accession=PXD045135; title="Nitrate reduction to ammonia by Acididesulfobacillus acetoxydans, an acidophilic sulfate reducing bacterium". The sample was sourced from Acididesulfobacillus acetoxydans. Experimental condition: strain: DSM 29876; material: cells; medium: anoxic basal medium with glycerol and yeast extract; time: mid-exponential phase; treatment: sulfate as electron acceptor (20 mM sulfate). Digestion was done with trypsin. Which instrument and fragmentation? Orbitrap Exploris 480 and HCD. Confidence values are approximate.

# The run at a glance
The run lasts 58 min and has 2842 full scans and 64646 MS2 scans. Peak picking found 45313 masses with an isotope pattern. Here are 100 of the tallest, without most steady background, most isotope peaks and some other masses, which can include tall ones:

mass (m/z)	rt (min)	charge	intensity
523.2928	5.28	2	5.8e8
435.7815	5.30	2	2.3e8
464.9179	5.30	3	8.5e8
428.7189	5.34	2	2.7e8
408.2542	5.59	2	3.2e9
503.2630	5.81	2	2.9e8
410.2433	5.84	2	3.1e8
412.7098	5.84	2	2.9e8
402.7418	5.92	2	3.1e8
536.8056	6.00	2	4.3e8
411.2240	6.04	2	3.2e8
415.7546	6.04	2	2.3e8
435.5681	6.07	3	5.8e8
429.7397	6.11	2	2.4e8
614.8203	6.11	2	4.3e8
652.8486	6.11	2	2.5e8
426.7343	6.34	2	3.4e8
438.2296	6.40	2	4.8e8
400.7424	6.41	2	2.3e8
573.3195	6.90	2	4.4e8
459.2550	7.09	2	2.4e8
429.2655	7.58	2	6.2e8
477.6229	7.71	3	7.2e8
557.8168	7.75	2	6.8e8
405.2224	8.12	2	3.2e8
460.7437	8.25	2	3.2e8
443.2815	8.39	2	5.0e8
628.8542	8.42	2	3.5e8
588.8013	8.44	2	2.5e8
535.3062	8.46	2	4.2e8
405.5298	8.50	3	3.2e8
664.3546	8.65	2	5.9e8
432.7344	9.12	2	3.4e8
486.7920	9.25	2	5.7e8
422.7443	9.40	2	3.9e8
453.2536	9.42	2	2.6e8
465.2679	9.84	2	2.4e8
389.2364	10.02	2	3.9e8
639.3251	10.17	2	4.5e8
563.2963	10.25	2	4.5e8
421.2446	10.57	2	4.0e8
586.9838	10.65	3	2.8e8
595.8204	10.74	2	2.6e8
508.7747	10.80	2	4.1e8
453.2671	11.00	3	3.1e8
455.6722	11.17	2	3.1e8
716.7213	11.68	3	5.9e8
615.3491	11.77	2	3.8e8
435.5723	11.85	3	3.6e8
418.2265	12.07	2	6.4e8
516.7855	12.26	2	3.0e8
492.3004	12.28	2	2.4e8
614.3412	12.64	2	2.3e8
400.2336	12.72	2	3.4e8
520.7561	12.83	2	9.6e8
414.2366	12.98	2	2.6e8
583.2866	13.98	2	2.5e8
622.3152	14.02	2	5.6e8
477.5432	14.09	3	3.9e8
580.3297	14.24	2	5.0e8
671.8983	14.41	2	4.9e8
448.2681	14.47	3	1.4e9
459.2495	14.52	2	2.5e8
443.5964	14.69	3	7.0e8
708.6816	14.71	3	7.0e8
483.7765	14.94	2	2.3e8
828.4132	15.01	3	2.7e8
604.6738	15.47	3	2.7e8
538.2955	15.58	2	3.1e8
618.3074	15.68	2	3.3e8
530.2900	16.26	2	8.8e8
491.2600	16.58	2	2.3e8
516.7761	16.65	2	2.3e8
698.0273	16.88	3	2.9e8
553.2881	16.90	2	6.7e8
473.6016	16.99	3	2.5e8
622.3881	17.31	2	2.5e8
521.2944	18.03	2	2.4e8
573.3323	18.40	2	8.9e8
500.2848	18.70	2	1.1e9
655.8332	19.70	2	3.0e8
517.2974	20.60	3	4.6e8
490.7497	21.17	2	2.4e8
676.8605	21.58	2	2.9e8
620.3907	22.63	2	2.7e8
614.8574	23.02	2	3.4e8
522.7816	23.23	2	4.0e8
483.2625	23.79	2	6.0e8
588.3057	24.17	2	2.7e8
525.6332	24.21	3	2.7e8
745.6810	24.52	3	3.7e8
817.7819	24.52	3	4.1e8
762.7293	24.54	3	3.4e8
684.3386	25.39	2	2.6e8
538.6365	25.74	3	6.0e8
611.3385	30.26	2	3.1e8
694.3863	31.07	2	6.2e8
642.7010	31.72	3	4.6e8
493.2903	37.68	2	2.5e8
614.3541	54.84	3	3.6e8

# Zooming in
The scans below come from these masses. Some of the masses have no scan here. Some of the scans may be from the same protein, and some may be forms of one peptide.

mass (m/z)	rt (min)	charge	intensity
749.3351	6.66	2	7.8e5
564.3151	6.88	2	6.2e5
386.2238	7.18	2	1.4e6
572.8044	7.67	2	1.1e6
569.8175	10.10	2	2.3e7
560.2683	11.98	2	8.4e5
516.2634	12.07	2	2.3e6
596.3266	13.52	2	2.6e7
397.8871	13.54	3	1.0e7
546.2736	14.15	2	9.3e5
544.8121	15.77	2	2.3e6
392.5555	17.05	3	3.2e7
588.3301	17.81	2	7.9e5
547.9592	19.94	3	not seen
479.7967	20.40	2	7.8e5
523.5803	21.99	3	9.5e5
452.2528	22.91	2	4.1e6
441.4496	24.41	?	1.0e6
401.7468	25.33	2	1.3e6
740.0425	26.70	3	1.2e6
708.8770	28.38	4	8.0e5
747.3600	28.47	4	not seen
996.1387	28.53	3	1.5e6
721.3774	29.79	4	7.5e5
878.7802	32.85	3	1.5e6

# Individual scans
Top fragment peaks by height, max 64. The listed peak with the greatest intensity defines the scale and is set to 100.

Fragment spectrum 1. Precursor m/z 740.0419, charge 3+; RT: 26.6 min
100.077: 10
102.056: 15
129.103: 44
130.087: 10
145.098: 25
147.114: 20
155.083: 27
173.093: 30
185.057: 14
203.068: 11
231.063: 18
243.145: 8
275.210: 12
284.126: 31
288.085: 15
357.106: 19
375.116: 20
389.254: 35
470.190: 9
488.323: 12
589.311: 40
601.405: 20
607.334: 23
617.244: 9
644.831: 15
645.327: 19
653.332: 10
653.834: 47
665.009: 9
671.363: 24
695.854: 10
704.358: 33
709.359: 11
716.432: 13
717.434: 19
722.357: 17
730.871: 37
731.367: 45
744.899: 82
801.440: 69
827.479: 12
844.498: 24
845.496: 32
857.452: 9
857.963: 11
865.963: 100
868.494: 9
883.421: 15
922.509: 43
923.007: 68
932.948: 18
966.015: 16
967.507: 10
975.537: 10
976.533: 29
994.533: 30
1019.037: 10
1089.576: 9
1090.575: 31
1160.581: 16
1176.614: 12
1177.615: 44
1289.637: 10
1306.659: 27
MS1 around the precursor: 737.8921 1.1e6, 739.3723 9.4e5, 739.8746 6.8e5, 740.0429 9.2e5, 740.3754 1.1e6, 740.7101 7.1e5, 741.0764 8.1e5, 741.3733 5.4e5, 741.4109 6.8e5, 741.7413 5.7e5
Interpretation: DDGSLEIFQGYRVQHNLAR (strong)
From: Glutamate dehydrogenase (DEACI_1470, A0A8S0W862)
Explained peaks:
102.056	E immonium
203.068	a2+
231.063	b2+
288.085	b3+
357.106	b4-H2O+
375.116	b4+
470.190	b5-H2O+
607.334	y10++
617.244	b6+
671.363	y11++
744.899	y12++
801.440	y13++
857.452	y14-NH3++
865.963	y14++
922.509	y15++
923.007	y15++ 13C
966.015	y16++
994.533	y17++

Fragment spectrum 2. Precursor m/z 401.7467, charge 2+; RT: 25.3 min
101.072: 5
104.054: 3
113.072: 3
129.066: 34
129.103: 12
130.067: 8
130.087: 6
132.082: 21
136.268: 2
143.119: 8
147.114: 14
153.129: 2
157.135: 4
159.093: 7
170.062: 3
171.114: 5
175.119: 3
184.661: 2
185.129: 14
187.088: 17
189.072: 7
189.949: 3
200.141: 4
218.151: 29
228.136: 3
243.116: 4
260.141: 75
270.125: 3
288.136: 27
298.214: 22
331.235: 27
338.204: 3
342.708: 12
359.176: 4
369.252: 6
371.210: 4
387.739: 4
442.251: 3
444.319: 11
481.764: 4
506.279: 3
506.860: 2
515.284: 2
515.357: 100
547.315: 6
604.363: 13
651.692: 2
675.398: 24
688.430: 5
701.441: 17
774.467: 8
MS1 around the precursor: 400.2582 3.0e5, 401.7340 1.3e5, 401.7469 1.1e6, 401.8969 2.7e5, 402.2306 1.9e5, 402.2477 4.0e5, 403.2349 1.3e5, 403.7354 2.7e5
Interpretation: TWAILAK (very strong)
From: Cyclic dehypoxanthine futalosine synthase (mqnC, A0A8S0VXA0)
Explained peaks:
129.103	y1-H2O+
130.087	y1-NH3+
147.114	y1+
157.135	internal-AI-CO
159.093	W immonium
185.129	internal-AI
200.141	y2-H2O+
218.151	y2+
260.141	a2+
270.125	b2-H2O+
288.136	b2+
298.214	internal-AIL
331.235	y3+
342.708	y6-NH3++
359.176	b3+
369.252	internal-AILA
371.210	internal-WAI
444.319	y4+
515.357	y5+
701.441	y6+

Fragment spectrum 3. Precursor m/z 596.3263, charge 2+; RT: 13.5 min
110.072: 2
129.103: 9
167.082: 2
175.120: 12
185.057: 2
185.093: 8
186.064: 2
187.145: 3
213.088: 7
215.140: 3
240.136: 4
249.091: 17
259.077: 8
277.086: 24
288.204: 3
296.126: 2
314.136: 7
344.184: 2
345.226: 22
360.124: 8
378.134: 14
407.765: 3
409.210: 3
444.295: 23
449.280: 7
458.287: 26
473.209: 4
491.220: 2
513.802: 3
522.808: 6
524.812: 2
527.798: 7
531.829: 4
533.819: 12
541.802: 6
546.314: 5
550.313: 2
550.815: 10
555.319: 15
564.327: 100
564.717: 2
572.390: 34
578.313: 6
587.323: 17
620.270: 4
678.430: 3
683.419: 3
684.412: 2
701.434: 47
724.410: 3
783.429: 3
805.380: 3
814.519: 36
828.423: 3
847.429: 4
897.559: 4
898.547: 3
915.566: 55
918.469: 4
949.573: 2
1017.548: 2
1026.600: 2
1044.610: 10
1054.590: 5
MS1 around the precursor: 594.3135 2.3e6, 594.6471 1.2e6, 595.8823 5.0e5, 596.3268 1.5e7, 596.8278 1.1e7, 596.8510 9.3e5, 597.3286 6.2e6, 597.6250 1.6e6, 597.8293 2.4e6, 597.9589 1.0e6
Interpretation: M(ox)ETLEKVGLR (very strong)
From: Ornithine carbamoyltransferase (DEACI_0504, A0A8S0WEM8)
Explained peaks:
175.120	y1+
187.145	internal-TL-CO
213.088	b2-CH4SO+
215.140	internal-TL
249.091	a2+
259.077	b2-H2O+
277.086	b2+
288.204	y2+
314.136	b3-CH4SO+
344.184	internal-ETL
345.226	y3+
360.124	b3-H2O+
378.134	b3+
407.765	y7++
444.295	y4+
449.280	y8-H2O++
458.287	y8++
473.209	b4-H2O+
491.220	b4+
513.802	y9-H2O++
522.808	y9++
564.327	p-CH4SO++
572.390	y5+
587.323	p-H2O++
683.419	y6-H2O+
684.412	y6-NH3+
701.434	y6+
783.429	b7-CH4SO+
814.519	y7+
847.429	b7+
897.559	y8-H2O+
898.547	y8-NH3+
915.566	y8+
1026.600	y9-H2O+
1044.610	y9+

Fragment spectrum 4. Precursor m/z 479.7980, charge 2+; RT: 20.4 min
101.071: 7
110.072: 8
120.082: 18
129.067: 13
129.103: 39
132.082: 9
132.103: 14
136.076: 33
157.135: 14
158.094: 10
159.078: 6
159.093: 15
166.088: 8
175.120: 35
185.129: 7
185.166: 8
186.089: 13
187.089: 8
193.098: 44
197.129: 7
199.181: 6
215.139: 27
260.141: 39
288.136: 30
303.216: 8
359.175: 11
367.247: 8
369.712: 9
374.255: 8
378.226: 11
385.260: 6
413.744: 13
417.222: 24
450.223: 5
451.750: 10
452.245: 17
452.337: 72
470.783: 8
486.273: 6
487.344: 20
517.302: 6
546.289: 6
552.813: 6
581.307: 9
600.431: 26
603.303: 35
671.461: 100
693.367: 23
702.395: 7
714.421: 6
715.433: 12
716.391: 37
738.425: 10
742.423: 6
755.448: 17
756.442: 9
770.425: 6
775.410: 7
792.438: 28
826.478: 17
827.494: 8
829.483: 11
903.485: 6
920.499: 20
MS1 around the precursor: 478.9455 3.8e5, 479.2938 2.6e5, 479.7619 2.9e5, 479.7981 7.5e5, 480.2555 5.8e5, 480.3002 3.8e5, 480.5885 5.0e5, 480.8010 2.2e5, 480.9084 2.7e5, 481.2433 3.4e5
Relative to scan 2, the neutral mass is about 156.10 Da heavier. Recurring here: that scan's b2+ and b3+. Shifted by that mass: that scan's y1+ to 303.216 (y2+ here), y2+ to 374.255 (y3+ here), y3+ to 487.344 (y4+ here), y4+ to 600.431 (y5+ here), y5+ to 671.461 (y6+ here).
Interpretation: TWAILAKR (very strong)
From: Cyclic dehypoxanthine futalosine synthase (mqnC, A0A8S0VXA0)
Explained peaks:
158.094	y1-NH3+
159.093	W immonium
175.120	y1+
260.141	a2+
288.136	b2+
303.216	y2+
359.175	b3+
374.255	y3+
487.344	y4+
600.431	y5+
671.461	y6+

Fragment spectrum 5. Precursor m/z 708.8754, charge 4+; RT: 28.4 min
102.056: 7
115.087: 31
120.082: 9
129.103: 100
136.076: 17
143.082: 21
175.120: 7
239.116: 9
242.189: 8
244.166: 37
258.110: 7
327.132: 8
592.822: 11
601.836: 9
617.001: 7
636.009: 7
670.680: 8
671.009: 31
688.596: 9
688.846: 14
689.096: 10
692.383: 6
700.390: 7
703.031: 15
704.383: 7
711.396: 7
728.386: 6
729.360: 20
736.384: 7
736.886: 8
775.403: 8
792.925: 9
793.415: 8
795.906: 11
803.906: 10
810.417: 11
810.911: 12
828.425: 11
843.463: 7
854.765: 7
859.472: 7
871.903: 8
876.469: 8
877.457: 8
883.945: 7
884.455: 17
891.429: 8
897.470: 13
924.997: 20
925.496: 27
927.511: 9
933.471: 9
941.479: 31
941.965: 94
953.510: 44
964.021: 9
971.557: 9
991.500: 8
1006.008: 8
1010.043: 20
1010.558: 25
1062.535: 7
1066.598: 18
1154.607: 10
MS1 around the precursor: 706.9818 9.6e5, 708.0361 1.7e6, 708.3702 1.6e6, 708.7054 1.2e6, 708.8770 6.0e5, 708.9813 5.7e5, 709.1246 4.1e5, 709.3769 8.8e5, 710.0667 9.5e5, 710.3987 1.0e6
Interpretation: AADGGTEVLLGPPYKFDKANIDRWAK (strong)
From: Rhamnose ABC transporter, rhamnose-binding protein (DEACI_1981, A0A8S0Y2X0)
Explained peaks:
102.056	E immonium
115.087	a2+
120.082	F immonium
129.103	y1-H2O+
136.076	Y immonium
143.082	b2+
258.110	b3+
617.001	y15+++
636.009	y16+++
711.396	y18+++
810.417	b23+++
876.469	y14++
897.470	y24+++
924.997	y15++
925.496	y15++ 13C
953.510	y16++
1010.043	y17++
1066.598	y18++

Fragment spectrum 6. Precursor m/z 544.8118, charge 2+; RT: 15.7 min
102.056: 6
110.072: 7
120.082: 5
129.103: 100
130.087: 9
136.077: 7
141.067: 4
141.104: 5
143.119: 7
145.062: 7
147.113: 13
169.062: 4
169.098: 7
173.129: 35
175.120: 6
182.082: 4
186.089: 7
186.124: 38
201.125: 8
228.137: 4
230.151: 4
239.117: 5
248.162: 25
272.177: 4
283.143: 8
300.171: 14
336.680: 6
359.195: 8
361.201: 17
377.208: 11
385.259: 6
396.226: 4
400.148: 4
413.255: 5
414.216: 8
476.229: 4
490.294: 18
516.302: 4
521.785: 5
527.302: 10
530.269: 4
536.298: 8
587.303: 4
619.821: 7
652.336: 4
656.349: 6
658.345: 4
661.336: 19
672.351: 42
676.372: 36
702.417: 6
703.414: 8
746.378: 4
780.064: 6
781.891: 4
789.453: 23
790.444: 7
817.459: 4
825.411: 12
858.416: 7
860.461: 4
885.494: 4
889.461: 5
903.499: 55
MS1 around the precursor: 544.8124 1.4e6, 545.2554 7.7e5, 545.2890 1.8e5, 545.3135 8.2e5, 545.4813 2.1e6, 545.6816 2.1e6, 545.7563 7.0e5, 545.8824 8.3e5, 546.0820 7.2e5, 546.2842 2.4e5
Interpretation: GKNIWLETK (very strong)
From: serine-type D-Ala-D-Ala carboxypeptidase (DEACI_2545, A0A8S0XY66)
Explained peaks:
102.056	E immonium
129.103	y1-H2O+
130.087	y1-NH3+
147.113	y1+
169.098	b2-NH3+
186.124	b2+
228.137	internal-NI
230.151	y2-H2O+
248.162	y2+
272.177	a3+
283.143	b3-NH3+
300.171	b3+
359.195	y3-H2O+
377.208	y3+
385.259	a4+
396.226	b4-NH3+
413.255	b4+
414.216	internal-NIW
490.294	y4+
516.302	y8++
527.302	internal-NIWL
530.269	internal-WLET
536.298	p-NH3++
658.345	y5-H2O+
676.372	y5+
789.453	y6+
885.494	y7-H2O+
903.499	y7+

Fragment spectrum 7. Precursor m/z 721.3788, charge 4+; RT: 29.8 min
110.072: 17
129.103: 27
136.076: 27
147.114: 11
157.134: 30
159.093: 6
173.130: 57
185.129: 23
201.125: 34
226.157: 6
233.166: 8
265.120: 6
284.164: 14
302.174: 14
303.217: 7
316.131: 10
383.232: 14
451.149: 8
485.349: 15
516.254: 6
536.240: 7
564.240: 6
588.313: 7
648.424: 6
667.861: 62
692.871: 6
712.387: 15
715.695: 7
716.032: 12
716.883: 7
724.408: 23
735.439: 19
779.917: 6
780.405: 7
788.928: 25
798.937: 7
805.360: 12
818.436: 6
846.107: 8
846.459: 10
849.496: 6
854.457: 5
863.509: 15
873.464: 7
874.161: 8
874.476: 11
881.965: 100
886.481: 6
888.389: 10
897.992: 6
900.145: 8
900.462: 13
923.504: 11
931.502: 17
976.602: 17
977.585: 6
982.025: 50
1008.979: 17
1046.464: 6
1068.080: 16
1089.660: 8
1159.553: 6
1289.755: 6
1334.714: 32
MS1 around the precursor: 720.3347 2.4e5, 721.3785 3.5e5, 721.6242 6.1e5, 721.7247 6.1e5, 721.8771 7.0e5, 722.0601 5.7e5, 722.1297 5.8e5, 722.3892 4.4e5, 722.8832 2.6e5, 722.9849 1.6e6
Interpretation: IAYGDDLPDKSTSETEALLQSYPKLK (strong)
From: Rhamnose ABC transporter, rhamnose-binding protein (DEACI_1981, A0A8S0Y2X0)
Explained peaks:
129.103	y1-H2O+
136.076	Y immonium
147.114	y1+
157.134	a2+
185.129	b2+
451.149	internal-YGDD
485.349	y4+
648.424	y5+
712.387	y19+++
716.883	p-H2O++++
735.439	y6+
846.459	y7-NH3+
854.457	y15++
863.509	y7+
888.389	b17-H2O++
897.992	y16++
900.145	y24+++
976.602	y8+
1068.080	y19++
1089.660	y9+
1289.755	y11+

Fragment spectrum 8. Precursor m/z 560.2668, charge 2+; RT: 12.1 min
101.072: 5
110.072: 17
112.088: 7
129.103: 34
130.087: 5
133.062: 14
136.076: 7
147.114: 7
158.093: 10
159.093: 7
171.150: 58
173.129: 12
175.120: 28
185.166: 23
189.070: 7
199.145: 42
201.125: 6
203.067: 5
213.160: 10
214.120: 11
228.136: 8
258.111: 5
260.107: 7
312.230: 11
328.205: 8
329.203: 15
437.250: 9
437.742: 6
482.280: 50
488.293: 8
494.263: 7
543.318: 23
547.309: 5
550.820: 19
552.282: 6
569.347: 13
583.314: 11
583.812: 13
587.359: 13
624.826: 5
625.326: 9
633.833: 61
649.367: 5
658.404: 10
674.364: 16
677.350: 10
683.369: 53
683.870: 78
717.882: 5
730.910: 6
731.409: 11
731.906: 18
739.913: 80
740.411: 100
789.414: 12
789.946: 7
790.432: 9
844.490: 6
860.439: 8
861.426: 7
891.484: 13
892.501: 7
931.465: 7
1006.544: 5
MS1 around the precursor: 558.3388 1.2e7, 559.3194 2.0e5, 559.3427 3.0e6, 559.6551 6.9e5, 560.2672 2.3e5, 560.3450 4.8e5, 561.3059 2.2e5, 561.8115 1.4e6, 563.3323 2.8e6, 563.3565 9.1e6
Interpretation: GMAADLGASNGR (strong)
From: Carbohydrate kinase, FGGY, N-terminal (DEACI_1982, A0A8S0XBJ7)
Explained peaks:
112.088	R-NH3 immonium
158.093	y1-NH3+
175.120	y1+
189.070	b2+
260.107	b3+
674.364	y7+
860.439	y9+
931.465	y10+
Likely also present: INTLTDQVSK (2+), giving y1+ 147.114, b2+ 228.136, b5+ 543.318, y6+ 677.350, y7+ 790.432, y8+ 891.484

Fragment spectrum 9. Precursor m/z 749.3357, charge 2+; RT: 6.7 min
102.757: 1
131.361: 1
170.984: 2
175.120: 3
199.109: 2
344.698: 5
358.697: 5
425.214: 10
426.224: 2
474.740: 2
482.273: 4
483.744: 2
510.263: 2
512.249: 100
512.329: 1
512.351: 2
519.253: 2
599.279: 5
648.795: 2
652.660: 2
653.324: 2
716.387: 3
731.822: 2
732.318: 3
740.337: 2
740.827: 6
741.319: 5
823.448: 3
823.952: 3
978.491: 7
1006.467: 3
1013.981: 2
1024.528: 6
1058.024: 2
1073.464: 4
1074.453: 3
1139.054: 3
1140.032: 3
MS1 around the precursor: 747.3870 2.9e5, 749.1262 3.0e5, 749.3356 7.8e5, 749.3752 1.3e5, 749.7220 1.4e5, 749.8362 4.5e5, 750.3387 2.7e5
Interpretation: NSGTDPRETDSYR (strong)
From: Gcn5-related N-acetyltransferase (GNAT) domain protein (DEACI_0620, A0A8S0XW00)
Explained peaks:
175.120	y1+
425.214	y3+
512.249	y8++
599.279	internal-PRETD
648.795	y11++
740.337	p-H2O++
740.827	p-NH3++
1006.467	y8-NH3+
1073.464	b10+

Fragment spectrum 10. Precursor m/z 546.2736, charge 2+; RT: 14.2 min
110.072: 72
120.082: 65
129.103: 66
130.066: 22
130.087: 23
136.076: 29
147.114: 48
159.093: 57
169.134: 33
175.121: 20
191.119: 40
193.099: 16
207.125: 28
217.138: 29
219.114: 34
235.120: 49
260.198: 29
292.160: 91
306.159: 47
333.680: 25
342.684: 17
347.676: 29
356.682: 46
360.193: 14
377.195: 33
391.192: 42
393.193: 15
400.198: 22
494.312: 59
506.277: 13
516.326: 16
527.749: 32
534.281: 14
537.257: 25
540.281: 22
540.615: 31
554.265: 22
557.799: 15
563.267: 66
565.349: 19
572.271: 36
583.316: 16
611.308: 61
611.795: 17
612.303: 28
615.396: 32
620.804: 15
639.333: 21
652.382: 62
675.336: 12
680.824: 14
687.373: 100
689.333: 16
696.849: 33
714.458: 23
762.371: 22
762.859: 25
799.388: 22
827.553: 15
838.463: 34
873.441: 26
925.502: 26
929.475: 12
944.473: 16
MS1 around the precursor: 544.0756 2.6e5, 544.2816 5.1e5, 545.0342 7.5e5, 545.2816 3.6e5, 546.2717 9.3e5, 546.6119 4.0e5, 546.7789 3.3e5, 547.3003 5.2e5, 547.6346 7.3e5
Interpretation: FAADPGLSGEK (strong)
From: Transcription-repair-coupling factor (mfd, A0A8S0XAI6)
Explained peaks:
120.082	F immonium
129.103	y1-H2O+
130.087	y1-NH3+
147.114	y1+
191.119	a2+
219.114	b2+
393.193	y8-NH3++
687.373	y7+
873.441	y9+
944.473	y10+

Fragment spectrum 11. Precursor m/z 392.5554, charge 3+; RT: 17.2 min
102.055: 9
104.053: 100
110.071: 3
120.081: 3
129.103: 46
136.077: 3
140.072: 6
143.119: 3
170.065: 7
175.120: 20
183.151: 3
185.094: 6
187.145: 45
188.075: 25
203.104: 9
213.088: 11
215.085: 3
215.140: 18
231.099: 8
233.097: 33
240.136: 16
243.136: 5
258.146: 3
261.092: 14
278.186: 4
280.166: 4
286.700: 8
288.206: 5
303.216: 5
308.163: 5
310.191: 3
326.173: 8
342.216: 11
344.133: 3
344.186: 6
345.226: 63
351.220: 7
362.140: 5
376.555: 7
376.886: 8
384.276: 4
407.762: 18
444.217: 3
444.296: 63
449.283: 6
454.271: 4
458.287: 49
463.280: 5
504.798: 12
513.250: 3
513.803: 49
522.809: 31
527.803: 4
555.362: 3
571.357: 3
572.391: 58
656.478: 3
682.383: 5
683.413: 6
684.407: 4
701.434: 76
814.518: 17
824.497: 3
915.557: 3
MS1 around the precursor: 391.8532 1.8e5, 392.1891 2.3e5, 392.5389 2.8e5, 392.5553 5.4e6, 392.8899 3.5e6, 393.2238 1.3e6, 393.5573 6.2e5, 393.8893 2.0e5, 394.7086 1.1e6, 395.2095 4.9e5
Against scan 3, the neutral mass is about 15.99 Da lighter. Shared peaks include scan 3's y3+, y4+, y5+, y6+, y7+, y7++, y8++ and y9++. Moved by the same mass: scan 3's b2+ to 261.092, b3+ to 362.140.
Interpretation: METLEKVGLR (very strong)
From: Ornithine carbamoyltransferase (DEACI_0504, A0A8S0WEM8)
Explained peaks:
102.055	E immonium
104.053	M immonium
175.120	y1+
187.145	internal-TL-CO
203.104	internal-ET-CO
213.088	internal-ET-H2O
215.140	internal-TL
231.099	internal-ET
233.097	a2+
240.136	internal-EK-H2O
243.136	internal-LE
258.146	internal-EK
261.092	b2+
278.186	y5-NH3++
286.700	y5++
288.206	y2+
326.173	internal-ETL-H2O
342.216	y6-H2O++
344.133	b3-H2O+
344.186	internal-ETL
345.226	y3+
351.220	y6++
362.140	b3+
407.762	y7++
444.296	y4+
449.283	y8-H2O++
458.287	y8++
513.803	y9-H2O++
522.809	y9++
555.362	y5-NH3+
572.391	y5+
684.407	y6-NH3+
701.434	y6+
814.518	y7+

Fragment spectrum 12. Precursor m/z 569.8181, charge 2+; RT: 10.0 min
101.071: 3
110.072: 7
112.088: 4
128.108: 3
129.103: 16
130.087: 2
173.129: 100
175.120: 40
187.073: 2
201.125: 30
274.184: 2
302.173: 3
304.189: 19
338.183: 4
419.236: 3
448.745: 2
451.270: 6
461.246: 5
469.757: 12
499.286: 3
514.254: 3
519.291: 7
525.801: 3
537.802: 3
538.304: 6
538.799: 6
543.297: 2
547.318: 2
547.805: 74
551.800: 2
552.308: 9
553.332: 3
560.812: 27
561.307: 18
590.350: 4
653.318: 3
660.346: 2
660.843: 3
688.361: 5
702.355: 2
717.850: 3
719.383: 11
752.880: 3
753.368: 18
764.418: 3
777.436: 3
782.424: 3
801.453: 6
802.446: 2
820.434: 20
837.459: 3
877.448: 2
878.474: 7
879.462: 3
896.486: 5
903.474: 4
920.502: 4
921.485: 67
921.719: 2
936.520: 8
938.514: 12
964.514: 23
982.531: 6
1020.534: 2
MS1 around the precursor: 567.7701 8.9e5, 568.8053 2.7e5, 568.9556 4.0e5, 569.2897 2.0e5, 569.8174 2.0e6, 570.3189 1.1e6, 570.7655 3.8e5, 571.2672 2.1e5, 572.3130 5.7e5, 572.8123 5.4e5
Interpretation: TVTTERLYR (very strong)
From: Phage shock protein, PspC, N-terminal (DEACI_0503, A0A8S0WWH1)
Explained peaks:
112.088	R-NH3 immonium
173.129	a2+
175.120	y1+
201.125	b2+
302.173	b3+
304.189	y4++
338.183	y2+
419.236	y6++
451.270	y3+
461.246	y7-NH3++
469.757	y7++
514.254	b5-H2O+
519.291	y8++
560.812	p-H2O++
561.307	p-NH3++
590.350	y4-NH3+
688.361	b6+
719.383	y5-NH3+
801.453	b7+
820.434	y6-NH3+
837.459	y6+
920.502	y7-H2O+
921.485	y7-NH3+
936.520	a8+
938.514	y7+
964.514	b8+
1020.534	y8-NH3+

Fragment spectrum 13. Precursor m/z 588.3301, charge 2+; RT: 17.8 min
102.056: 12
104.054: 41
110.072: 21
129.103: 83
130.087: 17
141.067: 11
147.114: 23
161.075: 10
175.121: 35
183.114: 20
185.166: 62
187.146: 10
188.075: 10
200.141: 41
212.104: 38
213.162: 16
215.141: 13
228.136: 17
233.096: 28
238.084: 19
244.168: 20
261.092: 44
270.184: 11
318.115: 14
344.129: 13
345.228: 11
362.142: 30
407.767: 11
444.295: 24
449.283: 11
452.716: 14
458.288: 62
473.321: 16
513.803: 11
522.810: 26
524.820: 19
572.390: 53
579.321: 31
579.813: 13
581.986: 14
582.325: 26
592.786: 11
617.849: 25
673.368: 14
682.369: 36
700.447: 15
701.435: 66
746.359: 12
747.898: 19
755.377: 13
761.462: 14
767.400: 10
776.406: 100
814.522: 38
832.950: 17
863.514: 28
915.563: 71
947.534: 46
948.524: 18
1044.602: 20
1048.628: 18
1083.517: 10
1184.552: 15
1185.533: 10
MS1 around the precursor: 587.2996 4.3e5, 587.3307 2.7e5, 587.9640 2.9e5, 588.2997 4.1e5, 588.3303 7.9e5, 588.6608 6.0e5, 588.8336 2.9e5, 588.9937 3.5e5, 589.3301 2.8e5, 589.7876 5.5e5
Same neutral mass as scan 11, in a different charge state. Recurring here: that scan's y3+, y4+, y5+, y6+, y7+, y7++, y8++ and y9++.
Interpretation: METLEKVGLR (very strong)
From: Ornithine carbamoyltransferase (DEACI_0504, A0A8S0WEM8)
Explained peaks:
102.056	E immonium
104.054	M immonium
175.121	y1+
233.096	a2+
261.092	b2+
270.184	internal-VGL
344.129	b3-H2O+
345.228	y3+
362.142	b3+
407.767	y7++
444.295	y4+
449.283	y8-H2O++
458.288	y8++
513.803	y9-H2O++
522.810	y9++
572.390	y5+
579.321	p-H2O++
579.813	p-NH3++
701.435	y6+
814.522	y7+
915.563	y8+
1044.602	y9+

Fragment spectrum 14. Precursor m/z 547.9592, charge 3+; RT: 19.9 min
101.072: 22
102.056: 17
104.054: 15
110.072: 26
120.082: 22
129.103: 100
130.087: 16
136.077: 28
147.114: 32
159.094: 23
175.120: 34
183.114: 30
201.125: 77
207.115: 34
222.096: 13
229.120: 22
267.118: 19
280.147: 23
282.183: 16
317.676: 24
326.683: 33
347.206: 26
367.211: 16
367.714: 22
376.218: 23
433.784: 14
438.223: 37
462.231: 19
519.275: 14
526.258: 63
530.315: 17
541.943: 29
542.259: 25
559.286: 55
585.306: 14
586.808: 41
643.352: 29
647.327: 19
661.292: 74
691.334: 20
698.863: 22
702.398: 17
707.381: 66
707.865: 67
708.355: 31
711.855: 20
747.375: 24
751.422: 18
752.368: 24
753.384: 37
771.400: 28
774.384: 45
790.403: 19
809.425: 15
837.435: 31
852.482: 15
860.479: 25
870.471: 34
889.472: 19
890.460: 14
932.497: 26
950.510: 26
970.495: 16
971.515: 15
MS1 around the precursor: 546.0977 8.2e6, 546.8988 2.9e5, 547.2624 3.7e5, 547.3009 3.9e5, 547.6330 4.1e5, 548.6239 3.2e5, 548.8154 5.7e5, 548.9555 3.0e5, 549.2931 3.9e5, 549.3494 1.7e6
Interpretation: DIQLGRGETIPDTAR (very strong)
From: Ornithine carbamoyltransferase (DEACI_0504, A0A8S0WEM8)
Explained peaks:
101.072	Q immonium
102.056	E immonium
175.120	y1+
201.125	a2+
229.120	b2+
280.147	y5++
347.206	y3+
462.231	y4+
542.259	y5-NH3+
559.286	y5+
586.808	y11++
643.352	y12++
698.863	b13++
707.381	y13++
970.495	b9+

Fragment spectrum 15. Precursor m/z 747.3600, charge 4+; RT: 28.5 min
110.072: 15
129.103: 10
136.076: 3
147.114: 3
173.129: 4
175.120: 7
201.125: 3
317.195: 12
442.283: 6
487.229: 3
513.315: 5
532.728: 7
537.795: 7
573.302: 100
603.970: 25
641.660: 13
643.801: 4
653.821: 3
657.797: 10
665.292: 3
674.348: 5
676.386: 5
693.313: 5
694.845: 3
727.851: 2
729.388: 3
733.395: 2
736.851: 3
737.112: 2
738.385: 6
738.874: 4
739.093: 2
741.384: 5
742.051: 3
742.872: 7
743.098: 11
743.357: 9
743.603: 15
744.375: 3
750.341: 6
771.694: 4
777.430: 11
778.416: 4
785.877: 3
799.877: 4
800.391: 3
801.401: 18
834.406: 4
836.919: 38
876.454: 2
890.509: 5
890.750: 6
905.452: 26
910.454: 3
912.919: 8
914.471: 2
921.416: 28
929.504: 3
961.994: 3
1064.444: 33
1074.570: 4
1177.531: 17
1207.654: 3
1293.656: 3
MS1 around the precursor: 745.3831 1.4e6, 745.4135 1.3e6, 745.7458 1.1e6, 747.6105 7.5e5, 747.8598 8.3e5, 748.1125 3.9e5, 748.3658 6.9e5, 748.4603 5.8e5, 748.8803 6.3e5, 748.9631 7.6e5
Interpretation: NTRDGGFSNDIHANVQDVRTDIEDAAR (strong)
From: Phage shock protein, PspC, N-terminal (DEACI_0503, A0A8S0WWH1)
Explained peaks:
110.072	H immonium
175.120	y1+
317.195	y3+
487.229	b4+
532.728	b10++
573.302	y10++
603.970	y16+++
641.660	y17+++
657.797	b12++
674.348	y6+
693.313	b13++
694.845	y12++
743.098	p-NH3++++
744.375	y13++
750.341	b14++
771.694	b21+++
799.877	b15++
801.401	y14++
836.919	y15++
890.750	b24+++
905.452	y16++
921.416	b17++
961.994	y17++
1064.444	b10+
1177.531	b11+

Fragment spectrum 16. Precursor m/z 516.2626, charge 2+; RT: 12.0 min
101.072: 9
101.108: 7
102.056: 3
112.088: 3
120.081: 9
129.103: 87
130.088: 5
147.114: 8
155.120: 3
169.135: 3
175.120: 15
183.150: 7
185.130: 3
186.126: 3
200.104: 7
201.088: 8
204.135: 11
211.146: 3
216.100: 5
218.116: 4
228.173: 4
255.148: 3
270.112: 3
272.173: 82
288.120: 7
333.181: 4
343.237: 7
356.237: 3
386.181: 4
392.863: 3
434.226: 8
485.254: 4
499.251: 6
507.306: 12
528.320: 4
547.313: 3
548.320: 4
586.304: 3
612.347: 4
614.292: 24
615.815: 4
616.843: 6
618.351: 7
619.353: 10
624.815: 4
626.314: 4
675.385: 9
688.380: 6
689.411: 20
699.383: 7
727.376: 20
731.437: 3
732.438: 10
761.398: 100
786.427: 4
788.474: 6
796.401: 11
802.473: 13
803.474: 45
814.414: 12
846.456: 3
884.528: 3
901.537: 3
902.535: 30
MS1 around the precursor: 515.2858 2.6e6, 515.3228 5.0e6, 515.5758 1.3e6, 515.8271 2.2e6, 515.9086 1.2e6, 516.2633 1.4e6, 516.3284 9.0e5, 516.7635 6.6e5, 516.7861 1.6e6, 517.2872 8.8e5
Interpretation: DNRVELSQA (strong)
From: DUF1659 domain-containing protein (DEACI_2072, A0A8S0XD61)
Explained peaks:
101.072	Q immonium
102.056	E immonium
112.088	R-NH3 immonium
200.104	y2-H2O+
201.088	y2-NH3+
218.116	y2+
288.120	y3-NH3+
386.181	b3+
485.254	b4+
614.292	b5+
699.383	a6+
727.376	b6+
796.401	b7-H2O+
814.414	b7+
Likely also present: KVALALTEGK (2+), giving y1+ 147.114, y2+ 204.135, b2+ 228.173, y3+ 333.181, y4+ 434.226, y5+ 547.313, y6+ 618.351, y7+ 731.437, y8+ 802.473, y9+ 901.537

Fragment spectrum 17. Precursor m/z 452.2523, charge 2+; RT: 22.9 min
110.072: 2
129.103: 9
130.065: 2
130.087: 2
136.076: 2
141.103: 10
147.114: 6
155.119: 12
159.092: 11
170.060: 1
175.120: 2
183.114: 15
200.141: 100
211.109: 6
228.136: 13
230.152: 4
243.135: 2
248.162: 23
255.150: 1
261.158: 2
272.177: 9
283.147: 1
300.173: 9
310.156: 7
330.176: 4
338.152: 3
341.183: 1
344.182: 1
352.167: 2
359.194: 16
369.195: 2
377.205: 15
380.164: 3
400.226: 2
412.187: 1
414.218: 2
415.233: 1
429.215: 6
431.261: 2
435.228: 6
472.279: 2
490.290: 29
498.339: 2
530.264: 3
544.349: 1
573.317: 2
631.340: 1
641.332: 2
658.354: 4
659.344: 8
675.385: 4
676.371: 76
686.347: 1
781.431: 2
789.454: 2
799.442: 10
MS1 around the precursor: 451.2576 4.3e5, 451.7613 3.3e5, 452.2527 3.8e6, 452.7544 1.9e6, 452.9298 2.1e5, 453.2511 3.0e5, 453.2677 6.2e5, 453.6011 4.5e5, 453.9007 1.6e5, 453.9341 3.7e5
Against scan 6, the neutral mass is about 185.12 Da lighter. Recurring here: that scan's y1+, y2+, y3+, y4+, y5+ and y6+. Moved by the same mass: that scan's b4+ to 228.136 (b2+ here).
Interpretation: NIWLETK (very strong)
From: serine-type D-Ala-D-Ala carboxypeptidase (DEACI_2545, A0A8S0XY66)
Explained peaks:
129.103	y1-H2O+
130.087	y1-NH3+
147.114	y1+
159.092	W immonium
200.141	a2+
211.109	b2-NH3+
228.136	b2+
230.152	y2-H2O+
243.135	internal-LE
248.162	y2+
272.177	internal-IW-CO
300.173	internal-IW
330.176	y5-NH3++
344.182	internal-LET
359.194	y3-H2O+
377.205	y3+
414.218	b3+
429.215	internal-WLE
472.279	y4-H2O+
490.290	y4+
530.264	internal-WLET
658.354	y5-H2O+
659.344	y5-NH3+
676.371	y5+
789.454	y6+
Likely also present: NIMIGLGGK (2+), giving y3+ 261.158, y5+ 431.261, y6+ 544.349, y7+ 675.385

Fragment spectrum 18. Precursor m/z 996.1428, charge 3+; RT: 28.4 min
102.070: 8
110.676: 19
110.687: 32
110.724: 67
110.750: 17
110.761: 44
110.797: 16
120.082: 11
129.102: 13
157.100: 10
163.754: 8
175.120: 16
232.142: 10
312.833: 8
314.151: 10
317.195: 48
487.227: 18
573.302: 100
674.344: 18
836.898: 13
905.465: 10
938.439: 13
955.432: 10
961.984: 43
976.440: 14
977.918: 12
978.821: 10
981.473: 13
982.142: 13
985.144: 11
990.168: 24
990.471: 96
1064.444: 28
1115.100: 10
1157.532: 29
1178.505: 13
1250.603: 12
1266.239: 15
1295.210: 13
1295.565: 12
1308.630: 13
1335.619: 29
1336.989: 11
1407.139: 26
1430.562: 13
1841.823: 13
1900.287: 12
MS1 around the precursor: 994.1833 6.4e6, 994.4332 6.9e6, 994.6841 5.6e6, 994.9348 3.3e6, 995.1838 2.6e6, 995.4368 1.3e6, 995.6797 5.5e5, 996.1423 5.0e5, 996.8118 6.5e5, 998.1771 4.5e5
Same neutral mass as scan 15, at another charge and at about the same time. Shared peaks include that scan's b4+, b10+, y1+, y3+, y6+, y10++ and y17++.
Interpretation: NTRDGGFSNDIHANVQDVRTDIEDAAR (weak)
From: Phage shock protein, PspC, N-terminal (DEACI_0503, A0A8S0WWH1), if the peptide is right
Explained peaks:
120.082	F immonium
175.120	y1+
317.195	y3+
487.227	b4+
573.302	y10++
674.344	y6+
961.984	y17++
990.471	p-NH3+++
1064.444	b10+
1250.603	y23++
1335.619	b24++
1841.823	b17+

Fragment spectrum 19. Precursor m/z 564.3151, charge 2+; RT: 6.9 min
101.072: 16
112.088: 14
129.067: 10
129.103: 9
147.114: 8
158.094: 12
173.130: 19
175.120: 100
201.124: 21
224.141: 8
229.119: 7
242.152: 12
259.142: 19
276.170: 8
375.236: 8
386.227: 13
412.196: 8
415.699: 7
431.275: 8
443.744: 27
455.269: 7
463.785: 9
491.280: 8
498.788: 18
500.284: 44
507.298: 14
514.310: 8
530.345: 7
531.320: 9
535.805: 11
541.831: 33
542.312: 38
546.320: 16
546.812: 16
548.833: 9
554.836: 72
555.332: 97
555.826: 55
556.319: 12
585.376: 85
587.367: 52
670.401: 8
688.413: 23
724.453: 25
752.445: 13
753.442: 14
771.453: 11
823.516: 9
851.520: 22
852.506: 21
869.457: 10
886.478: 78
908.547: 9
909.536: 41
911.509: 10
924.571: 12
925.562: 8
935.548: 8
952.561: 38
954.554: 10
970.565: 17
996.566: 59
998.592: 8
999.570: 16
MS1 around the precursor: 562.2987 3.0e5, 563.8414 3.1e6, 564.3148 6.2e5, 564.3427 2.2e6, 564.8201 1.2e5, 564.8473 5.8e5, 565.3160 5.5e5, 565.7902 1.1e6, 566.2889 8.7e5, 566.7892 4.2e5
Interpretation: unidentified

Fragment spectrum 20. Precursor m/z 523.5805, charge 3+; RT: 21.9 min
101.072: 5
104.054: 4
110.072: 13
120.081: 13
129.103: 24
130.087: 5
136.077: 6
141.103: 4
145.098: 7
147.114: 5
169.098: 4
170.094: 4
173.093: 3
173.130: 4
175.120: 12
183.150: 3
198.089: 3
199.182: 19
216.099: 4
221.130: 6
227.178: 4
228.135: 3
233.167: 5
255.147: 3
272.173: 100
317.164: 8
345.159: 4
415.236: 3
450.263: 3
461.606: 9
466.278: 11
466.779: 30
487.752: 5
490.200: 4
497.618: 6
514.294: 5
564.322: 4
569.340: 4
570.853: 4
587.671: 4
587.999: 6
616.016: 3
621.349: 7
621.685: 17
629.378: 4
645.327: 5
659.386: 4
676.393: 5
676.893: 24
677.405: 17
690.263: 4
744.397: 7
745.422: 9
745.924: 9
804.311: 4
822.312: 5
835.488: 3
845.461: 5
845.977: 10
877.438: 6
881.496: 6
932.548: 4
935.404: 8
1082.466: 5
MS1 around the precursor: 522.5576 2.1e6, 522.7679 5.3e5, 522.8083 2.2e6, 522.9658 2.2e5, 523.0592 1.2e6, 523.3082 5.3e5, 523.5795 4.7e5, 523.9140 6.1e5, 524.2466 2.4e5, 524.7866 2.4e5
Interpretation: no confident match

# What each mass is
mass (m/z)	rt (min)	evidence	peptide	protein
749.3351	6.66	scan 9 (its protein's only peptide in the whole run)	NSGTDPRETDSYR	Gcn5-related N-acetyltransferase (GNAT) domain protein (A0A8S0XW00) (rests on one peptide)
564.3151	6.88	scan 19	unknown	-
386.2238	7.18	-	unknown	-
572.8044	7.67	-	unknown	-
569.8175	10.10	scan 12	TVTTERLYR	Phage shock protein, PspC, N-terminal (A0A8S0WWH1)
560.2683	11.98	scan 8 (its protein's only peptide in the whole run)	GMAADLGASNGR	Carbohydrate kinase, FGGY, N-terminal (A0A8S0XBJ7) (rests on one peptide)
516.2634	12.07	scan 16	DNRVELSQA	DUF1659 domain-containing protein (A0A8S0XD61)
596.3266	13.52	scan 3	M(ox)ETLEKVGLR	Ornithine carbamoyltransferase (A0A8S0WEM8)
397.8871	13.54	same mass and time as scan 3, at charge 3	M(ox)ETLEKVGLR	Ornithine carbamoyltransferase (A0A8S0WEM8)
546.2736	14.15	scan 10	FAADPGLSGEK	mfd
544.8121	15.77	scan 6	GKNIWLETK	serine-type D-Ala-D-Ala carboxypeptidase (A0A8S0XY66)
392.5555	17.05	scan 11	METLEKVGLR	Ornithine carbamoyltransferase (A0A8S0WEM8)
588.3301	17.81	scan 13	METLEKVGLR	Ornithine carbamoyltransferase (A0A8S0WEM8)
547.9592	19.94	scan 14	DIQLGRGETIPDTAR	Ornithine carbamoyltransferase (A0A8S0WEM8)
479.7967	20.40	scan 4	TWAILAKR	mqnC
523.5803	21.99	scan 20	unknown	-
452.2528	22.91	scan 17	NIWLETK	serine-type D-Ala-D-Ala carboxypeptidase (A0A8S0XY66)
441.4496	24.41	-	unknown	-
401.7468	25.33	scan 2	TWAILAK	mqnC
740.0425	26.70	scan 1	DDGSLEIFQGYRVQHNLAR	Glutamate dehydrogenase (A0A8S0W862)
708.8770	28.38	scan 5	AADGGTEVLLGPPYKFDKANIDRWAK	Rhamnose ABC transporter, rhamnose-binding protein (A0A8S0Y2X0)
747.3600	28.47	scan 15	NTRDGGFSNDIHANVQDVRTDIEDAAR	Phage shock protein, PspC, N-terminal (A0A8S0WWH1)
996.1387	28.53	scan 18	NTRDGGFSNDIHANVQDVRTDIEDAAR (uncertain)	Phage shock protein, PspC, N-terminal (A0A8S0WWH1), if the peptide is right
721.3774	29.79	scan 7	IAYGDDLPDKSTSETEALLQSYPKLK	Rhamnose ABC transporter, rhamnose-binding protein (A0A8S0Y2X0)
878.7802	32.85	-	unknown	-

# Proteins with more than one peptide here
- Scans 2 and 4: 2 peptides of Cyclic dehypoxanthine futalosine synthase (mqnC, A0A8S0VXA0). These scans cover residues 5-12 of its 360 residues.
- Scans 3, 11, 13 and 14: 2 peptides of Ornithine carbamoyltransferase (DEACI_0504, A0A8S0WEM8). These scans cover residues 3-12 and 88-102 of its 316 residues.
- Scans 5 and 7: 2 peptides of Rhamnose ABC transporter, rhamnose-binding protein (DEACI_1981, A0A8S0Y2X0). These scans cover residues 209-234 and 328-353 of its 355 residues.
- Scans 6 and 17: 2 peptides of serine-type D-Ala-D-Ala carboxypeptidase (DEACI_2545, A0A8S0XY66). These scans cover residues 317-325 of its 382 residues.
- Scans 12 and 15: 2 peptides of Phage shock protein, PspC, N-terminal (DEACI_0503, A0A8S0WWH1). These scans cover residues 2-10 and 73-99 of its 159 residues. Scan 18 may belong here too.